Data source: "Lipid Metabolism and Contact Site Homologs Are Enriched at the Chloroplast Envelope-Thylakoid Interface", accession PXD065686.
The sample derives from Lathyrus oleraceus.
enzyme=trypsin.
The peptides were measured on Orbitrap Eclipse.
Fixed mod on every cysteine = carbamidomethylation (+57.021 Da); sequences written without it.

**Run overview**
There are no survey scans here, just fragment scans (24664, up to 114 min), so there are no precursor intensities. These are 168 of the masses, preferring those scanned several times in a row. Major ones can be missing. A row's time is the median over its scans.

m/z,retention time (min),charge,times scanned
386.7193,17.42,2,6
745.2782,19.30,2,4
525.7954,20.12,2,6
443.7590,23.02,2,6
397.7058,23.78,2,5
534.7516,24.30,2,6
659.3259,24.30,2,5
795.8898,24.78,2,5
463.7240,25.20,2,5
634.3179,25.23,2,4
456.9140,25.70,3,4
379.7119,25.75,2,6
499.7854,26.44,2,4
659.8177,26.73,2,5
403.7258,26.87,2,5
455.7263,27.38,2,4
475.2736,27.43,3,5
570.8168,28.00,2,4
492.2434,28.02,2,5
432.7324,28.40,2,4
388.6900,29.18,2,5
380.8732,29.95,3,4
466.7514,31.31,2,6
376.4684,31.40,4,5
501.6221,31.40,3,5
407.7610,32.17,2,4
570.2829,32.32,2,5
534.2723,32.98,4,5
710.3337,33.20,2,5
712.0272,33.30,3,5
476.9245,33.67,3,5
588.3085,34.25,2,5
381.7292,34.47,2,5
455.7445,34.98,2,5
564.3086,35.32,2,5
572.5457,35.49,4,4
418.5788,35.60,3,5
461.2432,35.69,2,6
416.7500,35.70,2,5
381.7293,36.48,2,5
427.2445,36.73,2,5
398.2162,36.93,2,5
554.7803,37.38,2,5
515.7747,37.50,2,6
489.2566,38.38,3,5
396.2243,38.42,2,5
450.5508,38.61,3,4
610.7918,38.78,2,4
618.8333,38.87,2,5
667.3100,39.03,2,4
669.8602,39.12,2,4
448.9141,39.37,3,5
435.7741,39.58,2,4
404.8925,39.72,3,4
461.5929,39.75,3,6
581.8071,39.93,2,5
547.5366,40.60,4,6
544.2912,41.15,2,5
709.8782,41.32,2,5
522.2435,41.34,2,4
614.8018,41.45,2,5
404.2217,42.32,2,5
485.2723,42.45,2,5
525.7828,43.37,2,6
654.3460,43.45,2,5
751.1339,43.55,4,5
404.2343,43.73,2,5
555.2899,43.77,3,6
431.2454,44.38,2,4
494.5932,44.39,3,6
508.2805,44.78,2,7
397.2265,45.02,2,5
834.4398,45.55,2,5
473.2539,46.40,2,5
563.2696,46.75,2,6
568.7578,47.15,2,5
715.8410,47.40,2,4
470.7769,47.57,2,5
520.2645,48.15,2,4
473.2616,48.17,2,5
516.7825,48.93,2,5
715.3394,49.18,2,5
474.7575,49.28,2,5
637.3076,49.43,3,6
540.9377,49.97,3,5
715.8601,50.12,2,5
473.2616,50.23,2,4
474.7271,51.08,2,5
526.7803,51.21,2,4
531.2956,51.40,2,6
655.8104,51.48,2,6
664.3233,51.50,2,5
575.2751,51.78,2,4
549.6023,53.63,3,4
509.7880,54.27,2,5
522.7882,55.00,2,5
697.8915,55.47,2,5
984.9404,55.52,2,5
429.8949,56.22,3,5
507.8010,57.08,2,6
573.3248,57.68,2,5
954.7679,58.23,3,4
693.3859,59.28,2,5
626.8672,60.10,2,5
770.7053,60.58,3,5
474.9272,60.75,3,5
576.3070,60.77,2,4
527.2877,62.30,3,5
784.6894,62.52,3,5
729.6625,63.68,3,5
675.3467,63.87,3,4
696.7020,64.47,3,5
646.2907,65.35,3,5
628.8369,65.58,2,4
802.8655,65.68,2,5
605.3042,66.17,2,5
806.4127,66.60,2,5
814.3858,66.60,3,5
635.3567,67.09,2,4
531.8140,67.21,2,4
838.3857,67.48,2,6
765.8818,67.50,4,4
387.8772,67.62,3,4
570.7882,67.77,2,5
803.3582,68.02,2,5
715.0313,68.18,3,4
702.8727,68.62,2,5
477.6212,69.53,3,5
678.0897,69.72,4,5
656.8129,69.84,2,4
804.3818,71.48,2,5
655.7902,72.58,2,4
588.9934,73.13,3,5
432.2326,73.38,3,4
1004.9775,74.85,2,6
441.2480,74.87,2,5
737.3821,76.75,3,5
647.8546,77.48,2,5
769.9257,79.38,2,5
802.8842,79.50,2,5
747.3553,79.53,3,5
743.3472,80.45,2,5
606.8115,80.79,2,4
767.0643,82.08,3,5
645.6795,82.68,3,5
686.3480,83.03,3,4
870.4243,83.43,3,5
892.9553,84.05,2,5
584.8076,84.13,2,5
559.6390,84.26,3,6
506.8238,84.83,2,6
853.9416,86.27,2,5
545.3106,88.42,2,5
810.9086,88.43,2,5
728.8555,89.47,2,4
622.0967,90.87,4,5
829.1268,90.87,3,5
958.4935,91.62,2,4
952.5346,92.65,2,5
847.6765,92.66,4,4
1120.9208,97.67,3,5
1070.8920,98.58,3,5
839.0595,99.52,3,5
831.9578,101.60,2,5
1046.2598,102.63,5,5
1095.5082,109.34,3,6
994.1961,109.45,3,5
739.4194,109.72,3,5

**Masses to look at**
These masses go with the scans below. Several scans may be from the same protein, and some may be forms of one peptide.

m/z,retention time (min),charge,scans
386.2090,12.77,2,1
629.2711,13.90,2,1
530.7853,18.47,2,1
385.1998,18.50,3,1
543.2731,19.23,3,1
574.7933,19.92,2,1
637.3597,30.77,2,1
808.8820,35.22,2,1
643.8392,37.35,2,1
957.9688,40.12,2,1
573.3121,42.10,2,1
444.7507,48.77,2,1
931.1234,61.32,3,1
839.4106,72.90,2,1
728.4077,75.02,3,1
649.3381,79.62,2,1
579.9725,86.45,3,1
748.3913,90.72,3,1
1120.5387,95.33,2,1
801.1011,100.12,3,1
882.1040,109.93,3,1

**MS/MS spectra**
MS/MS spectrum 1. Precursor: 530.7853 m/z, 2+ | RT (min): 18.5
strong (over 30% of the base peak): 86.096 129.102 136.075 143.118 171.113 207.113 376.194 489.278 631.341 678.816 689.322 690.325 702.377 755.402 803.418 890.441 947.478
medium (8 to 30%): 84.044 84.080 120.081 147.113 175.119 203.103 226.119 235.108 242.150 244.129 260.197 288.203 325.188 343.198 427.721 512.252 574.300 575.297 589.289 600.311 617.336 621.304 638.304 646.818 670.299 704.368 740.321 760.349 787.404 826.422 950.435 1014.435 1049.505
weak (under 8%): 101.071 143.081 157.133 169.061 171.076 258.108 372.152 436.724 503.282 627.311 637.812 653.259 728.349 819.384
Suggested sequence: LGSTAGANEIK - very high, 99%
Annotation: immonium E-H2O (84.044), immonium K-NH3 (84.080), immonium L/I (86.096), y_1-H2O (129.102), a_2 (143.118), y_1 (147.113), b_2 (171.113), y_2 (260.197), GANE internal (372.152), y_9-H2O++ (436.724), y_4 (503.282), y_6 (631.341), y_7 (702.377), y_8 (803.418), y_10 (947.478)

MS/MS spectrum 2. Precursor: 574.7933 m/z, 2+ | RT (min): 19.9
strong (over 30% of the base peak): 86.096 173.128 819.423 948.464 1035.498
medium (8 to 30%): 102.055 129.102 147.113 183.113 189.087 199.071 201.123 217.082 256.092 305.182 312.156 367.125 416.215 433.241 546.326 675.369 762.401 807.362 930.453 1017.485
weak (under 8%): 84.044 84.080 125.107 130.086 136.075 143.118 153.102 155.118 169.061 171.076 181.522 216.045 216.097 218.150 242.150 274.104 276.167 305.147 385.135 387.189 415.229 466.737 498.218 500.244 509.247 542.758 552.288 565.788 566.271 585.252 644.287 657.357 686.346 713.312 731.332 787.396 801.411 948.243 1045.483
Suggested sequence: LSEGSELQSAK - very high, 99%
Annotation: immonium E-H2O (84.044), immonium K-NH3 (84.080), immonium L/I (86.096), immonium E (102.055), y_1-H2O (129.102), y_1-NH3 (130.086), y_1 (147.113), a_2 (173.128), b_2-H2O (183.113), SE-CO internal (189.087), SE-H2O internal (199.071), b_2 (201.123), QS internal (216.097), SE internal (217.082), y_2 (218.150), LQ internal (242.150), SEG-H2O internal (256.092), SEG internal (274.104), y_3 (305.182), b_3-H2O (312.156), b_4 (387.189), y_4-H2O (415.229), y_4-NH3 (416.215), y_4 (433.241), y_10-H2O++ (509.247), y_5 (546.326), precursor-H2O++ (565.788), b_6-H2O (585.252), y_6-H2O (657.357), y_6 (675.369), y_7 (762.401), y_8-H2O (801.411), y_8 (819.423), y_9-H2O (930.453), y_9 (948.464), y_10-H2O (1017.485), y_10 (1035.498)

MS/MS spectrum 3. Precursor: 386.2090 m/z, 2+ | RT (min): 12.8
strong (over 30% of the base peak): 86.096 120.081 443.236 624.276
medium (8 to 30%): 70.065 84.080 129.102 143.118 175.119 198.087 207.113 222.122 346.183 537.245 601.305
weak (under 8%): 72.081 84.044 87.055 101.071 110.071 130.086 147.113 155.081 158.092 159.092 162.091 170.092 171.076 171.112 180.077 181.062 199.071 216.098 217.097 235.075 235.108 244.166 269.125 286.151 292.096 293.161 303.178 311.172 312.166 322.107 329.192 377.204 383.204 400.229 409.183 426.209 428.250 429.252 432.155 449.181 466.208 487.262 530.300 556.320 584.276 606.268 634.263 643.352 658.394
Suggested sequence: QSIPGNR - very high, 99%
Annotation: immonium P (70.065), immonium Q-NH3 (84.044), immonium L/I (86.096), immonium N (87.055), a_1 (101.071), y_1-NH3 (158.092), y_1 (175.119), b_2-H2O (198.087), b_2-NH3 (199.071), b_2 (216.098), y_4++ (222.122), PGN internal (269.125), b_3-H2O (311.172), y_3 (346.183), precursor-H2O++ (377.204), y_4-NH3 (426.209), y_4 (443.236), y_5 (556.320), y_6 (643.352)

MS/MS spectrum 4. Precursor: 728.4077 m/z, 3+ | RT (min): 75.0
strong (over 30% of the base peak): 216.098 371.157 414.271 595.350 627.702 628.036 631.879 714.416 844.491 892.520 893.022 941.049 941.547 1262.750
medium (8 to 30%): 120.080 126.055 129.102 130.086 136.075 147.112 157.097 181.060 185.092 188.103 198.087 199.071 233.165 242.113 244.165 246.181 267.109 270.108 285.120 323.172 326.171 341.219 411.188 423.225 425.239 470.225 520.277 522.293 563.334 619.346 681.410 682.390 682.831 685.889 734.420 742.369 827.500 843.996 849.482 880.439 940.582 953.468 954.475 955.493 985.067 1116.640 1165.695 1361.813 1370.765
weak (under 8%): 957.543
Suggested sequence: NTSPPPLDVPPQLIGKDPAVK - very high, 99%
Annotation: y_1-H2O (129.102), y_1-NH3 (130.086), y_1 (147.112), a_2 (188.103), b_2-H2O (198.087), b_2-NH3 (199.071), b_2 (216.098), y_2 (246.181), b_3-H2O (285.120), PPQ internal (323.172), PLD internal (326.171), y_4 (414.271), PPLD internal (423.225), PLDV internal (425.239), PPPLD internal (520.277), PPLDV internal (522.293), PPPLDV internal (619.346), y_18+++ (627.702), y_18+++ isotope (628.036), y_12++ (631.879), y_13++ (681.410), y_7 (714.416), y_8 (827.500), y_16++ (843.996), y_16++ isotope (844.491), y_17++ (892.520), y_17++ isotope (893.022), y_9 (940.582), y_18++ (941.049), y_18++ isotope (941.547), y_11 (1165.695), y_12 (1262.750), y_13 (1361.813)

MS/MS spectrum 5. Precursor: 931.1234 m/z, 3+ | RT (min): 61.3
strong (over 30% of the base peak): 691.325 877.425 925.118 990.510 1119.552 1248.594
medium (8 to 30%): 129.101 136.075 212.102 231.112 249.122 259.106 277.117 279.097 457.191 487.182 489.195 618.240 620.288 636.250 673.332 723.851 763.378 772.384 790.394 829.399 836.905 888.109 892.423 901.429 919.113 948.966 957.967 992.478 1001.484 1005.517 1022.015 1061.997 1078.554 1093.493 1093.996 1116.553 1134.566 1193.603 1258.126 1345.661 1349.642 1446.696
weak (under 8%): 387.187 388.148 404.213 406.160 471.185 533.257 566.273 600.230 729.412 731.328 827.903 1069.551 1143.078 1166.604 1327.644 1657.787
Suggested sequence: EFETELKKEPNPTEEISVASEQEK - very high, 99%
Annotation: y_1-H2O (129.101), PN internal (212.102), a_2 (249.122), b_2-H2O (259.106), b_2 (277.117), y_3-NH3 (387.187), b_3-H2O (388.148), y_3 (404.213), b_3 (406.160), PTEE internal (457.191), b_4-H2O (489.195), y_4 (533.257), b_5-H2O (618.240), y_5 (620.288), b_5 (636.250), b_11++ (673.332), y_6 (691.325), y_13++ (723.851), b_6-H2O (731.328), b_13-H2O++ (763.378), b_13++ (772.384), y_7 (790.394), b_14-H2O++ (827.903), y_15++ (829.399), b_14++ (836.905), b_7 (877.425), y_23+++ (888.109), b_15-H2O++ (892.423), b_15++ (901.429), precursor-H2O+++ (925.118), b_16-H2O++ (948.966), b_16++ (957.967), y_9 (990.510), b_17-H2O++ (992.478), b_17++ (1001.484), b_8 (1005.517), y_18++ (1022.015), y_19-H2O++ (1069.551), y_19++ (1078.554), b_9-H2O (1116.553), y_10 (1119.552), b_9 (1134.566), y_20++ (1143.078), y_21++ (1193.603), y_11 (1248.594), y_22++ (1258.126), b_11-H2O (1327.644), b_11 (1345.661), y_12 (1349.642), y_13 (1446.696), y_15 (1657.787)

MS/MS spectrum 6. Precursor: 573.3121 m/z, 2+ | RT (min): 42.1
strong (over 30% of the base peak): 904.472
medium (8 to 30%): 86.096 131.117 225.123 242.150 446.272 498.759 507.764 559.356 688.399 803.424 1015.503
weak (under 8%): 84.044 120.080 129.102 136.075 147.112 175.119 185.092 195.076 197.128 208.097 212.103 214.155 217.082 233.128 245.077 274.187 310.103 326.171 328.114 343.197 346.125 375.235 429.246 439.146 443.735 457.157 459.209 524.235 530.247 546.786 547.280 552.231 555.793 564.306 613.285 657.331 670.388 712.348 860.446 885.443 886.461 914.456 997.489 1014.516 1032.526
Suggested sequence: LQTDELATVR - very high, 99%
Annotation: immonium E-H2O (84.044), immonium L/I (86.096), y_1 (175.119), a_2 (214.155), TD internal (217.082), b_2-NH3 (225.123), b_2 (242.150), DE internal (245.077), y_2 (274.187), b_3-NH3 (326.171), TDE-H2O internal (328.114), b_3 (343.197), TDE internal (346.125), y_3 (375.235), y_4-NH3 (429.246), y_8-H2O++ (443.735), y_4 (446.272), TDEL internal (459.209), y_9-H2O++ (507.764), y_5 (559.356), precursor-H2O++ (564.306), y_6-H2O (670.388), y_6 (688.399), y_7 (803.424), y_8-H2O (886.461), y_8 (904.472), y_9-H2O (1014.516), y_9-NH3 (1015.503), y_9 (1032.526)

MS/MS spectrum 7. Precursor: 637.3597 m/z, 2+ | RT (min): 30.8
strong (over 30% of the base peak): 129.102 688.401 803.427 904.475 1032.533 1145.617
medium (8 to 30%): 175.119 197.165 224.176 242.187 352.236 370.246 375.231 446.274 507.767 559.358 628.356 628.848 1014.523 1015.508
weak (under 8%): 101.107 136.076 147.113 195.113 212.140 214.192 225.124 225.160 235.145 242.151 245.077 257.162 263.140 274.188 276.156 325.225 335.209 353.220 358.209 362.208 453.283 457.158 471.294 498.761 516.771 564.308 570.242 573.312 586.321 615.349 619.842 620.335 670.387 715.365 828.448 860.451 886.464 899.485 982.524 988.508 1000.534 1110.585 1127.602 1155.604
Relative to scan 6, the neutral mass is about 128.10 Da heavier. Recurring here: that scan's y_1, y_2, y_4, y_5, y_6, y_7, y_8 and y_9. Shifted by that mass: that scan's b_2 to 370.246 (b_3 here), b_3 to 471.294 (b_4 here).
Suggested sequence: KLQTDELATVR - very high, 99%
Annotation: a_1 (101.107), y_1 (175.119), a_2 (214.192), b_2-H2O (224.176), b_2-NH3 (225.160), LQ internal (242.151), b_2 (242.187), DE internal (245.077), y_2-NH3 (257.162), y_2 (274.188), b_3-H2O (352.236), b_3-NH3 (353.220), y_3-NH3 (358.209), b_3 (370.246), y_4 (446.274), b_4-H2O (453.283), b_4 (471.294), y_9-H2O++ (507.767), y_9++ (516.771), y_5 (559.358), y_10-H2O++ (564.308), y_10++ (573.312), b_5 (586.321), precursor-H2O++ (628.356), precursor-NH3++ (628.848), y_6-H2O (670.387), y_6 (688.401), b_6 (715.365), y_7 (803.427), b_7 (828.448), y_8-H2O (886.464), b_8 (899.485), y_8 (904.475), b_9-H2O (982.524), b_9 (1000.534), y_9-H2O (1014.523), y_9-NH3 (1015.508), y_9 (1032.533), y_10-H2O (1127.602), y_10 (1145.617)

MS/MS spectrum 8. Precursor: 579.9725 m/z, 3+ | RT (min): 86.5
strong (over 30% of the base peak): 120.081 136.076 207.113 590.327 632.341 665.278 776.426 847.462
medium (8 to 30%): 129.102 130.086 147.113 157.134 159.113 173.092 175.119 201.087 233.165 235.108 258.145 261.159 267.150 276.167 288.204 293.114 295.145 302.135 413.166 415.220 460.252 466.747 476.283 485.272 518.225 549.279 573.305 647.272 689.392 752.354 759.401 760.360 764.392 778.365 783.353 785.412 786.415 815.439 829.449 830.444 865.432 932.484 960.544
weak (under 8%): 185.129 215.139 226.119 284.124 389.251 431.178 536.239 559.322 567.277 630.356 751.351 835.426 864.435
Suggested sequence: AYETAEIIASVNSITR - very high, 99%
Annotation: immonium Y (136.076), IA-CO internal (157.134), TA internal (173.092), y_1 (175.119), IA internal (185.129), AE internal (201.087), a_2 (207.113), IT internal (215.139), b_2 (235.108), ASV internal (258.145), y_2 (276.167), ETA-H2O internal (284.124), YE internal (293.114), ETA internal (302.135), y_3 (389.251), TAEI internal (415.220), ETAE internal (431.178), y_4 (476.283), b_5-H2O (518.225), b_5 (536.239), y_5-NH3 (573.305), y_5 (590.327), b_6-H2O (647.272), b_6 (665.278), y_6 (689.392), y_7-NH3 (759.401), y_7 (776.426), b_7 (778.365), y_8-H2O (829.449), y_8-NH3 (830.444), y_8 (847.462), y_9 (960.544)

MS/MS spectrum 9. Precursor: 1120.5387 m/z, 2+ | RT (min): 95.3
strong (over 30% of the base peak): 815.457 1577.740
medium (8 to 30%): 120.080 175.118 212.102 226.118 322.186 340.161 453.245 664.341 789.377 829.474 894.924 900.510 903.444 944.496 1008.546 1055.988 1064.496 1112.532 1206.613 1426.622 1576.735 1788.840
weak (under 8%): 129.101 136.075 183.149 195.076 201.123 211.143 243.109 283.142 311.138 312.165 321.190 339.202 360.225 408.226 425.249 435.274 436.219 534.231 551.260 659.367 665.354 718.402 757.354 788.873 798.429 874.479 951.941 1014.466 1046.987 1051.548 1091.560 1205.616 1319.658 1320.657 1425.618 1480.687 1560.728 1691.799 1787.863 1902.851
Suggested sequence: IPQNPNPCNNFEPPWLFR - very high, 99%
Annotation: immonium F (120.080), y_1 (175.118), a_2 (183.149), b_2 (211.143), b_3-H2O (321.190), y_2 (322.186), b_3 (339.202), PQN internal (340.161), a_4 (425.249), y_3 (435.274), b_4-NH3 (436.219), b_4 (453.245), PQNPN internal (551.260), b_6 (664.341), y_5 (718.402), y_12++ (788.873), y_6-NH3 (798.429), y_6 (815.457), y_7 (944.496), y_8 (1091.560), y_9 (1205.616), y_9 isotope (1206.613), y_10 (1319.658), y_10 isotope (1320.657), b_12 (1425.618), y_12 (1576.735)

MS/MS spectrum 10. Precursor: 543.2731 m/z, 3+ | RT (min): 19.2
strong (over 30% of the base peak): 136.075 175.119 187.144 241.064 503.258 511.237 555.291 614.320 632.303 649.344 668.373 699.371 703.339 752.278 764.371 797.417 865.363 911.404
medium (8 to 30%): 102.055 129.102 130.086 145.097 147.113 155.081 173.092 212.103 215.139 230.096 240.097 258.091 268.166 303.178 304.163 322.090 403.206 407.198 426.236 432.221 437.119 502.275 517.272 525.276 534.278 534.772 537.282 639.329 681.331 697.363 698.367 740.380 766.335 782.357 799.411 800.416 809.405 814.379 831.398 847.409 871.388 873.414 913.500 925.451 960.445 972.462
Suggested sequence: KGTPNGLEQAEAEQR - very high, 99%
Annotation: immonium E (102.055), y_1 (175.119), y_2 (303.178), y_7-H2O++ (407.198), y_3 (432.221), y_4 (503.258), b_6-H2O (537.282), b_6 (555.291), y_5 (632.303), b_7 (668.373), y_6 (703.339), b_8 (797.417), y_7-NH3 (814.379), y_7 (831.398), y_8 (960.445)

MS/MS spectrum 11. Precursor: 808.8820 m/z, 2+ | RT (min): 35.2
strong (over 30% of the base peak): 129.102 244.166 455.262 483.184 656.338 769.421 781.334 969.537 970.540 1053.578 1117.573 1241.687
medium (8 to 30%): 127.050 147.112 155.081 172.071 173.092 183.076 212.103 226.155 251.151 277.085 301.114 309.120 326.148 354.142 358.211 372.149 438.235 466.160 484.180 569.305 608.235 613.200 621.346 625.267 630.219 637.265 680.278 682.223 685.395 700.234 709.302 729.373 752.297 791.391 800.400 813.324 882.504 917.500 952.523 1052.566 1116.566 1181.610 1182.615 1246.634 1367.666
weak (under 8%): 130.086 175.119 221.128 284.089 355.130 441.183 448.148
Suggested sequence: EAGNEM[Oxidation]SLISNPNPK - very high, 99%
Annotation: y_1-H2O (129.102), y_1-NH3 (130.086), y_1 (147.112), GN internal (172.071), a_2 (173.092), b_2-H2O (183.076), NP internal (212.103), y_2-H2O (226.155), y_2 (244.166), EM[Oxidation] internal (277.085), GNE internal (301.114), NPN internal (326.148), b_4-H2O (354.142), y_3 (358.211), b_4 (372.149), y_4-NH3 (438.235), GNEM[Oxidation] internal (448.148), y_4 (455.262), b_5-H2O (483.184), y_5 (569.305), b_6-H2O (630.219), y_6 (656.338), y_7 (769.421), y_8 (882.504), y_9 (969.537), y_10 (1116.566), y_11-CH4SO (1181.610)

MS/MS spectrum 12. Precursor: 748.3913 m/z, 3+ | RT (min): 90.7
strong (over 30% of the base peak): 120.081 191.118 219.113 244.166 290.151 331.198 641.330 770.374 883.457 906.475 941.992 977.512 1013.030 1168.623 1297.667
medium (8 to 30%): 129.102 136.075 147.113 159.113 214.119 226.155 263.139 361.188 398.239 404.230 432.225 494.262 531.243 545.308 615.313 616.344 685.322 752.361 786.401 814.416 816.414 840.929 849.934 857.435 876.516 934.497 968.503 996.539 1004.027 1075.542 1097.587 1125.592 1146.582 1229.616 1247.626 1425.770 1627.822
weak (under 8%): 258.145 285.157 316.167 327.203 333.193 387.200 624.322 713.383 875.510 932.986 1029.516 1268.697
Suggested sequence: AFAAALASDKEATLLEFYSPK - very high, 99%
Annotation: immonium F (120.081), y_1-H2O (129.102), immonium Y (136.075), y_1 (147.113), a_2 (191.118), AAA internal (214.119), b_2 (219.113), y_2-H2O (226.155), y_2 (244.166), KE internal (258.145), b_3 (290.151), AAAL internal (327.203), y_3 (331.198), a_4 (333.193), b_4 (361.188), a_5 (404.230), b_5 (432.225), y_4 (494.262), b_6 (545.308), b_13-H2O++ (615.313), b_7 (616.344), b_13++ (624.322), y_5 (641.330), y_12++ (713.383), y_6-H2O (752.361), y_6 (770.374), y_14++ (814.416), y_15-H2O++ (840.929), y_15++ (849.934), y_7 (883.457), y_16++ (906.475), y_17-H2O++ (932.986), y_17++ (941.992), y_18-H2O++ (968.503), y_18++ (977.512), y_8 (996.539), y_19-H2O++ (1004.027), y_19++ (1013.030), b_11 (1075.542), y_9 (1097.587), b_12 (1146.582), y_10 (1168.623), b_13-H2O (1229.616), b_13 (1247.626), y_11 (1297.667), y_12 (1425.770), y_14 (1627.822)

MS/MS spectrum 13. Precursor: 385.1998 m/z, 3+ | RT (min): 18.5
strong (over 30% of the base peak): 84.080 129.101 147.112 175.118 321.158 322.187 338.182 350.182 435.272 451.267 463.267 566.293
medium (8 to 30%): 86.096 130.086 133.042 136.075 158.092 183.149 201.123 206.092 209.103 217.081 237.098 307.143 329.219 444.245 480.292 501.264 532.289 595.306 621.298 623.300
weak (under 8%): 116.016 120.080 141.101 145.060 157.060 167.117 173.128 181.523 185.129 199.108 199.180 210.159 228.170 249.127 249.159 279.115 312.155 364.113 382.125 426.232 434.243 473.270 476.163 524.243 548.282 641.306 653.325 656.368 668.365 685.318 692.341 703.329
Suggested sequence: KVTN[Deamidated]GSDLYR - very high, 99%
Annotation: immonium K-NH3 (84.080), immonium L/I (86.096), immonium Y (136.075), y_1-NH3 (158.092), y_1 (175.118), b_2-H2O (210.159), b_2 (228.170), y_2-NH3 (321.158), b_3 (329.219), y_2 (338.182), b_4-H2O (426.232), y_3-NH3 (434.243), b_4 (444.245), y_3 (451.267), a_5 (473.270), b_5 (501.264), y_4-H2O (548.282), y_4 (566.293), y_5 (653.325), b_7-H2O (685.318), y_6-H2O (692.341), b_7 (703.329)

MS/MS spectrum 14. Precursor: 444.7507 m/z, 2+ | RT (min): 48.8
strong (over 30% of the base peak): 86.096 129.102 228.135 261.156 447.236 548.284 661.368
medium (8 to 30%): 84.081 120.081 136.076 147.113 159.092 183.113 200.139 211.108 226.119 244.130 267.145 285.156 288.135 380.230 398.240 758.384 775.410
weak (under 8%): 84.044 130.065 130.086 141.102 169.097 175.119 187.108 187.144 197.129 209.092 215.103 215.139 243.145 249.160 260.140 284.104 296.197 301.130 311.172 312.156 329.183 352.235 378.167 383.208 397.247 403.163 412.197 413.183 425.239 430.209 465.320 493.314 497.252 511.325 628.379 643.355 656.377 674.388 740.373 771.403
Suggested sequence: LNLTWNK - very high, 99%
Annotation: immonium K-NH3 (84.081), immonium L/I (86.096), y_1-H2O (129.102), y_1-NH3 (130.086), y_1 (147.113), immonium W (159.092), LT-CO internal (187.144), LT-H2O internal (197.129), a_2 (200.139), b_2-NH3 (211.108), LT internal (215.139), b_2 (228.135), y_2-H2O (243.145), y_2-NH3 (244.130), TW-CO internal (260.140), y_2 (261.156), TW internal (288.135), WN internal (301.130), NLT-H2O internal (311.172), NLT internal (329.183), b_4-NH3 (425.239), y_3-NH3 (430.209), y_3 (447.236), y_4 (548.284), y_5-H2O (643.355), y_5 (661.368), y_6-NH3 (758.384), y_6 (775.410)

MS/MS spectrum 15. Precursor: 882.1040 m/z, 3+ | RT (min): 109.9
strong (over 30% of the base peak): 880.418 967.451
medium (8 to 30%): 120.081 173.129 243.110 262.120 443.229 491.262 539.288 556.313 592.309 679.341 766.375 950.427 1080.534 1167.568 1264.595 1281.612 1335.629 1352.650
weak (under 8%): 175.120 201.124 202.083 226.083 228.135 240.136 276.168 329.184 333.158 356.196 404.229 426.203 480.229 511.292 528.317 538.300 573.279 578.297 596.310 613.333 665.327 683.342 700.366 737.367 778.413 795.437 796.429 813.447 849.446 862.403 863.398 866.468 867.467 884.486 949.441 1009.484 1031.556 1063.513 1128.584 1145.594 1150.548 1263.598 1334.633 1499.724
Suggested sequence: SLQNLGSLAFNFANSLSNSSTSQTR - very high, 99%
Annotation: immonium F (120.081), a_2 (173.129), y_1 (175.120), b_2 (201.124), NS internal (202.083), NL internal (228.135), QN internal (243.110), FN internal (262.120), y_2 (276.168), b_3 (329.184), AFN internal (333.158), LQN internal (356.196), y_3 (404.229), b_4-NH3 (426.203), b_4 (443.229), AFNF internal (480.229), y_4 (491.262), a_5 (528.317), b_5-H2O (538.300), b_5-NH3 (539.288), b_5 (556.313), y_5 (592.309), b_6-NH3 (596.310), b_6 (613.333), y_6 (679.341), b_7-NH3 (683.342), b_7 (700.366), y_7 (766.375), b_8-H2O (795.437), b_8-NH3 (796.429), b_8 (813.447), y_8-H2O (862.403), y_8-NH3 (863.398), b_9-NH3 (867.467), y_8 (880.418), b_9 (884.486), y_9-H2O (949.441), y_9-NH3 (950.427), y_9 (967.451), b_10 (1031.556), y_10-NH3 (1063.513), y_10 (1080.534), b_11-NH3 (1128.584), b_11 (1145.594), y_11-NH3 (1150.548), y_11 (1167.568), y_12-H2O (1263.598), y_12-NH3 (1264.595), y_12 (1281.612), y_13-H2O (1334.633), y_13-NH3 (1335.629), y_13 (1352.650), y_14 (1499.724)

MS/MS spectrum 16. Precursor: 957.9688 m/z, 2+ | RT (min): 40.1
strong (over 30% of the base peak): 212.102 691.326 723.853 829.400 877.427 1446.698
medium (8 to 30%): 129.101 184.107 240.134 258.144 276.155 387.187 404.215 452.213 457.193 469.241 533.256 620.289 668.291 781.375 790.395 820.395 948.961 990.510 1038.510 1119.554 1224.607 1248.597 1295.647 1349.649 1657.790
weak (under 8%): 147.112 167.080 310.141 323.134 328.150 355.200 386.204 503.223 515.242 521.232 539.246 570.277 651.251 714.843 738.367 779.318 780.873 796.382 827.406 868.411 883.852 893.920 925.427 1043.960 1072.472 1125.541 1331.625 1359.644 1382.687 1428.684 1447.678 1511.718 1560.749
Against scan 5, this peptide measures about 876.43 Da lighter. The peaks in common include that scan's y_9, y_10, y_11, y_12, y_13, y_13++, y_15 and y_15++. Moved by the same mass: scan 5's b_9 to 258.144 (b_2 here), b_11 to 469.241 (b_4 here).
Suggested sequence: KEPNPTEEISVASEQEK - very high, 99%
Annotation: y_1-H2O (129.101), y_1 (147.112), PN-CO internal (184.107), PN internal (212.102), b_2-H2O (240.134), b_2 (258.144), y_2 (276.155), PTE-H2O internal (310.141), PTE internal (328.150), b_3 (355.200), y_3-H2O (386.204), y_3-NH3 (387.187), y_3 (404.215), b_4-NH3 (452.213), PTEE internal (457.193), b_4 (469.241), y_4-H2O (515.242), y_4 (533.256), PNPTE internal (539.246), PTEEI internal (570.277), y_5 (620.289), PNPTEE internal (668.291), y_6 (691.326), y_13-H2O++ (714.843), y_13++ (723.853), y_14++ (780.873), y_14++ isotope (781.375), y_7 (790.395), b_7 (796.382), b_15++ (820.395), y_15++ (829.400), y_8 (877.427), y_16++ (893.920), b_8 (925.427), precursor-H2O++ (948.961), y_9 (990.510), b_9 (1038.510), y_10 (1119.554), b_10 (1125.541), b_11 (1224.607), y_11 (1248.597), b_12 (1295.647), y_12-H2O (1331.625), y_12 (1349.649), b_13 (1382.687), y_13-H2O (1428.684), y_13 (1446.698), b_14 (1511.718), y_14 (1560.749), y_15 (1657.790)

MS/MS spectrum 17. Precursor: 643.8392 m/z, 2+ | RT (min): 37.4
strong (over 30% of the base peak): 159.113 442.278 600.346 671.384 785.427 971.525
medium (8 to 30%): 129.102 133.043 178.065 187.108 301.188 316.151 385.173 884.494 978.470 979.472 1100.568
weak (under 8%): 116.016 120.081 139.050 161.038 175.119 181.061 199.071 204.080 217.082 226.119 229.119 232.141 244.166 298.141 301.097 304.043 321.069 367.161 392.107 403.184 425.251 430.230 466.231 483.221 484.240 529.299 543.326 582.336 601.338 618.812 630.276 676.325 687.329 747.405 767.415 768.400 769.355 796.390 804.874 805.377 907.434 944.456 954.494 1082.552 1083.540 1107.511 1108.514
Suggested sequence: SVESVNAGTPLGR - very high, 99%
Annotation: a_2 (159.113), y_1 (175.119), b_2 (187.108), ES-H2O internal (199.071), ES internal (217.082), VE internal (229.119), y_2 (232.141), b_3-H2O (298.141), b_3 (316.151), b_4-H2O (385.173), b_4 (403.184), y_4-NH3 (425.251), y_4 (442.278), b_5-H2O (484.240), y_5 (543.326), y_6-H2O (582.336), y_6 (600.346), y_7 (671.384), b_7 (687.329), y_8-H2O (767.415), y_8-NH3 (768.400), y_8 (785.427), y_9 (884.494), y_10-NH3 (954.494), y_10 (971.525), y_11-H2O (1082.552), y_11-NH3 (1083.540), y_11 (1100.568)
Likely also present: CCAADDKEACFAVEGPK (3+, m/z 643.27): y_2 (244.166), y_3 (301.188), b_2 (321.069), b_3 (392.107), y_4 (430.230), y_5 (529.299), y_7 (747.405), y_8 (907.434), y_9 (978.470), y_10 (1107.511)

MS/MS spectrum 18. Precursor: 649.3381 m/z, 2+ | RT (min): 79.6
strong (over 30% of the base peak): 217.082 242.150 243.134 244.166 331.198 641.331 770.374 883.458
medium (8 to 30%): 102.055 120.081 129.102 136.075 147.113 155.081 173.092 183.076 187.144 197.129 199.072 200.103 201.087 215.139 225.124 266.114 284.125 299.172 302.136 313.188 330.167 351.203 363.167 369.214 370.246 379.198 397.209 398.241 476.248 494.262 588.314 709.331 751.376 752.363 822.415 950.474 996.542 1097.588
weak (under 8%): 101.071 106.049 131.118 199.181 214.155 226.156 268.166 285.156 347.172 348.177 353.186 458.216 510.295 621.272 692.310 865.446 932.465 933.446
Against scan 12, the neutral mass is about 945.49 Da lighter. Recurring here: scan 12's y_2, y_3, y_4, y_5, y_6, y_7, y_8 and y_9. Shifted by that mass: scan 12's b_12 to 201.087 (b_2 here), b_13 to 302.136 (b_3 here).
Suggested sequence: EATLLEFYSPK - very high, 99%
Annotation: a_1 (102.055), immonium F (120.081), y_1-H2O (129.102), immonium Y (136.075), y_1 (147.113), a_2 (173.092), b_2-H2O (183.076), TL-CO internal (187.144), TL-H2O internal (197.129), b_2 (201.087), TL internal (215.139), LE-H2O internal (225.124), y_2-H2O (226.156), LE internal (243.134), y_2 (244.166), b_3-H2O (284.125), b_3 (302.136), y_3-H2O (313.188), y_3 (331.198), b_4-H2O (397.209), y_4-H2O (476.248), y_4 (494.262), b_5-H2O (510.295), y_5 (641.331), y_6-H2O (752.363), y_6 (770.374), y_7-H2O (865.446), y_7 (883.458), y_8 (996.542), y_9 (1097.588)

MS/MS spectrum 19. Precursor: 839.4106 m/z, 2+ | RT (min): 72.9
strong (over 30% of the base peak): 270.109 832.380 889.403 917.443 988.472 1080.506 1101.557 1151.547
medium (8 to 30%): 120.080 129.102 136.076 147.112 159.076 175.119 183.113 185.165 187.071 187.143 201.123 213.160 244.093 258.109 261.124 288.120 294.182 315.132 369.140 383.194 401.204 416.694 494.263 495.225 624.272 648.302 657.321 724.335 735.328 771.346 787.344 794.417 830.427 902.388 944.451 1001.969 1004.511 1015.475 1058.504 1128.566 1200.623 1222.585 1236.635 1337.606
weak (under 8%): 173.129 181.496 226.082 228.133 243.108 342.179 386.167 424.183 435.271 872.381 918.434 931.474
Suggested sequence: IVQDAAYPYYAEFK - very high, 99%
Annotation: immonium F (120.080), y_1-H2O (129.102), immonium Y (136.076), y_1 (147.112), a_2 (185.165), b_2 (213.160), DAA internal (258.109), y_2 (294.182), QDA internal (315.132), QDAA internal (386.167), y_4 (494.263), AYPY internal (495.225), PYYAE internal (624.272), y_5 (657.321), y_12-H2O++ (724.335), y_7 (917.443), y_8 (1080.506), y_9 (1151.547), y_10 (1222.585), y_11 (1337.606)

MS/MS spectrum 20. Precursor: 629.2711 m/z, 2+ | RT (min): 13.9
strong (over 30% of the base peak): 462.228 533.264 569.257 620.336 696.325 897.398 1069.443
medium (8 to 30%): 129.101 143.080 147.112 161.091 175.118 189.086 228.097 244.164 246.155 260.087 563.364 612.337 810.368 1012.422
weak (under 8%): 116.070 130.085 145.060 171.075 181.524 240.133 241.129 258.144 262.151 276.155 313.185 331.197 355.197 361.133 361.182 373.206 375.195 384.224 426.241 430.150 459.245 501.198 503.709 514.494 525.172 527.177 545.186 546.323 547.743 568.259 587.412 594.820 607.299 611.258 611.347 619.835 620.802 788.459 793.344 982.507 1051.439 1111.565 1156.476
Suggested sequence: TSGDSNYASEAR - very high, 99%
Annotation: SG internal (145.060), a_2 (161.091), b_2-H2O (171.075), y_1 (175.118), b_2 (189.086), b_3-H2O (228.097), y_2 (246.155), SGD internal (260.087), b_4 (361.133), y_3 (375.195), b_5-H2O (430.150), y_4 (462.228), y_5 (533.264), b_6-NH3 (545.186), y_6 (696.325), y_7-NH3 (793.344), y_7 (810.368), y_8 (897.398), y_9 (1012.422), y_10-H2O (1051.439), y_10 (1069.443), y_11 (1156.476)

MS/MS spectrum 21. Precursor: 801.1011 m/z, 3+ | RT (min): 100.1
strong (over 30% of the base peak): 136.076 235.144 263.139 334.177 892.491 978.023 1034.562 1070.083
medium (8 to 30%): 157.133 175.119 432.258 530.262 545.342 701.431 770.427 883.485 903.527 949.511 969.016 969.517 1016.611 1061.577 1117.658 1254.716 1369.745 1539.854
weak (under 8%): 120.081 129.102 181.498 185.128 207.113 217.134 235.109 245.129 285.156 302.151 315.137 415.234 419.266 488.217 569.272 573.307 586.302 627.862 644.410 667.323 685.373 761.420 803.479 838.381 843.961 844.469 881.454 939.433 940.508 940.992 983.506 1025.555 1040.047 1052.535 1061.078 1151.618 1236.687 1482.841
Suggested sequence: VYAIGNPFGLDHTLTTGVISGLR - very high, 99%
Annotation: immonium F (120.081), immonium Y (136.076), AI-CO internal (157.133), y_1 (175.119), AI internal (185.128), YA-CO internal (207.113), YA internal (235.109), a_2 (235.144), b_2-H2O (245.129), b_2 (263.139), IGN internal (285.156), PFG internal (302.151), b_3 (334.177), y_4-NH3 (415.234), y_4 (432.258), PFGLD internal (530.262), y_5 (545.342), y_12++ (627.862), y_6 (644.410), PFGLDH internal (667.323), y_13++ (685.373), y_7 (701.431), y_15-H2O++ (761.420), y_15++ (770.427), y_16++ (843.961), y_16++ isotope (844.469), y_17-H2O++ (883.485), y_17++ (892.491), y_9 (903.527), y_18-H2O++ (940.508), y_18-NH3++ (940.992), y_18++ (949.511), y_19-H2O++ (969.016), y_19-NH3++ (969.517), y_19++ (978.023), y_10 (1016.611), y_20-H2O++ (1025.555), y_20++ (1034.562), y_21-H2O++ (1061.078), y_21-NH3++ (1061.577), y_21++ (1070.083), y_11 (1117.658), y_22++ (1151.618), y_12 (1254.716), y_13 (1369.745), y_14 (1482.841), y_15 (1539.854)

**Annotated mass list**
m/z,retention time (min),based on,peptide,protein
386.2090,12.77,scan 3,QSIPGNR,non-specific serine/threonine protein kinase (A0A9D4XEW3)
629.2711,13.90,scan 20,TSGDSNYASEAR,non-specific serine/threonine protein kinase (A0A9D4XEW3)
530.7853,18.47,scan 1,LGSTAGANEIK,non-specific serine/threonine protein kinase (A0A9D4XEW3)
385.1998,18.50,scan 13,KVTN[Deamidated]GSDLYR,Protease Do-like 1 (A0A9D5GUQ2)
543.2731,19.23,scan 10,KGTPNGLEQAEAEQR,Thioredoxin domain-containing protein (A0A9D4W8A5)
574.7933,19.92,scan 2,LSEGSELQSAK,non-specific serine/threonine protein kinase (A0A9D4XEW3)
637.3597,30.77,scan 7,KLQTDELATVR,Protease Do-like 1 (A0A9D5GUQ2)
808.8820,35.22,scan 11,EAGNEM[Oxidation]SLISNPNPK,Thioredoxin domain-containing protein (A0A9D4W8A5)
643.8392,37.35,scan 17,SVESVNAGTPLGR,non-specific serine/threonine protein kinase (A0A9D4XEW3)
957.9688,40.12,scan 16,KEPNPTEEISVASEQEK,TATA
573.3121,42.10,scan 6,LQTDELATVR,Protease Do-like 1 (A0A9D5GUQ2)
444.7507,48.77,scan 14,LNLTWNK,Thioredoxin domain-containing protein (A0A9D4W8A5)
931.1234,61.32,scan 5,EFETELKKEPNPTEEISVASEQEK,TATA
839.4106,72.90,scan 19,IVQDAAYPYYAEFK,HO1
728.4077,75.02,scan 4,NTSPPPLDVPPQLIGKDPAVK,non-specific serine/threonine protein kinase (A0A9D4XEW3)
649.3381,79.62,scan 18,EATLLEFYSPK,Thioredoxin domain-containing protein (A0A9D4W8A5)
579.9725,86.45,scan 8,AYETAEIIASVNSITR,Phosphoglycerate mutase family protein (A0A9D4X9C5)
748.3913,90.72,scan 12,AFAAALASDKEATLLEFYSPK,Thioredoxin domain-containing protein (A0A9D4W8A5)
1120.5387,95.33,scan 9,IPQNPNPCNNFEPPWLFR,Thioredoxin domain-containing protein (A0A9D4W8A5)
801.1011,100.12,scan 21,VYAIGNPFGLDHTLTTGVISGLR,Protease Do-like 1 (A0A9D5GUQ2)
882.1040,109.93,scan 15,SLQNLGSLAFNFANSLSNSSTSQTR,Thioredoxin domain-containing protein (A0A9D4W8A5)

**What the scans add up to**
- Scans 1, 2, 3, 4, 17 and 20: 6 peptides of non-specific serine/threonine protein kinase (KIW84_043319, A0A9D4XEW3). These scans cover residues 89-100, 301-313, 517-527, 750-756, 865-875 and 890-910 of its 929 residues.
- Scans 5 and 16: 2 peptides of Sec-independent protein translocase protein TATA, chloroplastic (TATA, Q9XH46). These scans cover residues 102-125 of its 137 residues.
- Scans 6, 7, 13 and 21: 4 peptides of Protease Do-like 1 (KIW84_011471, A0A9D5GUQ2). These scans cover residues 110-120, 230-252 and 392-401 of its 436 residues.
- Scans 9, 10, 11, 12, 14, 15 and 18: 7 peptides of Thioredoxin domain-containing protein (KIW84_063695, A0A9D4W8A5). These scans cover residues 12-26, 53-95, 104-110 and 112-147 of its 235 residues.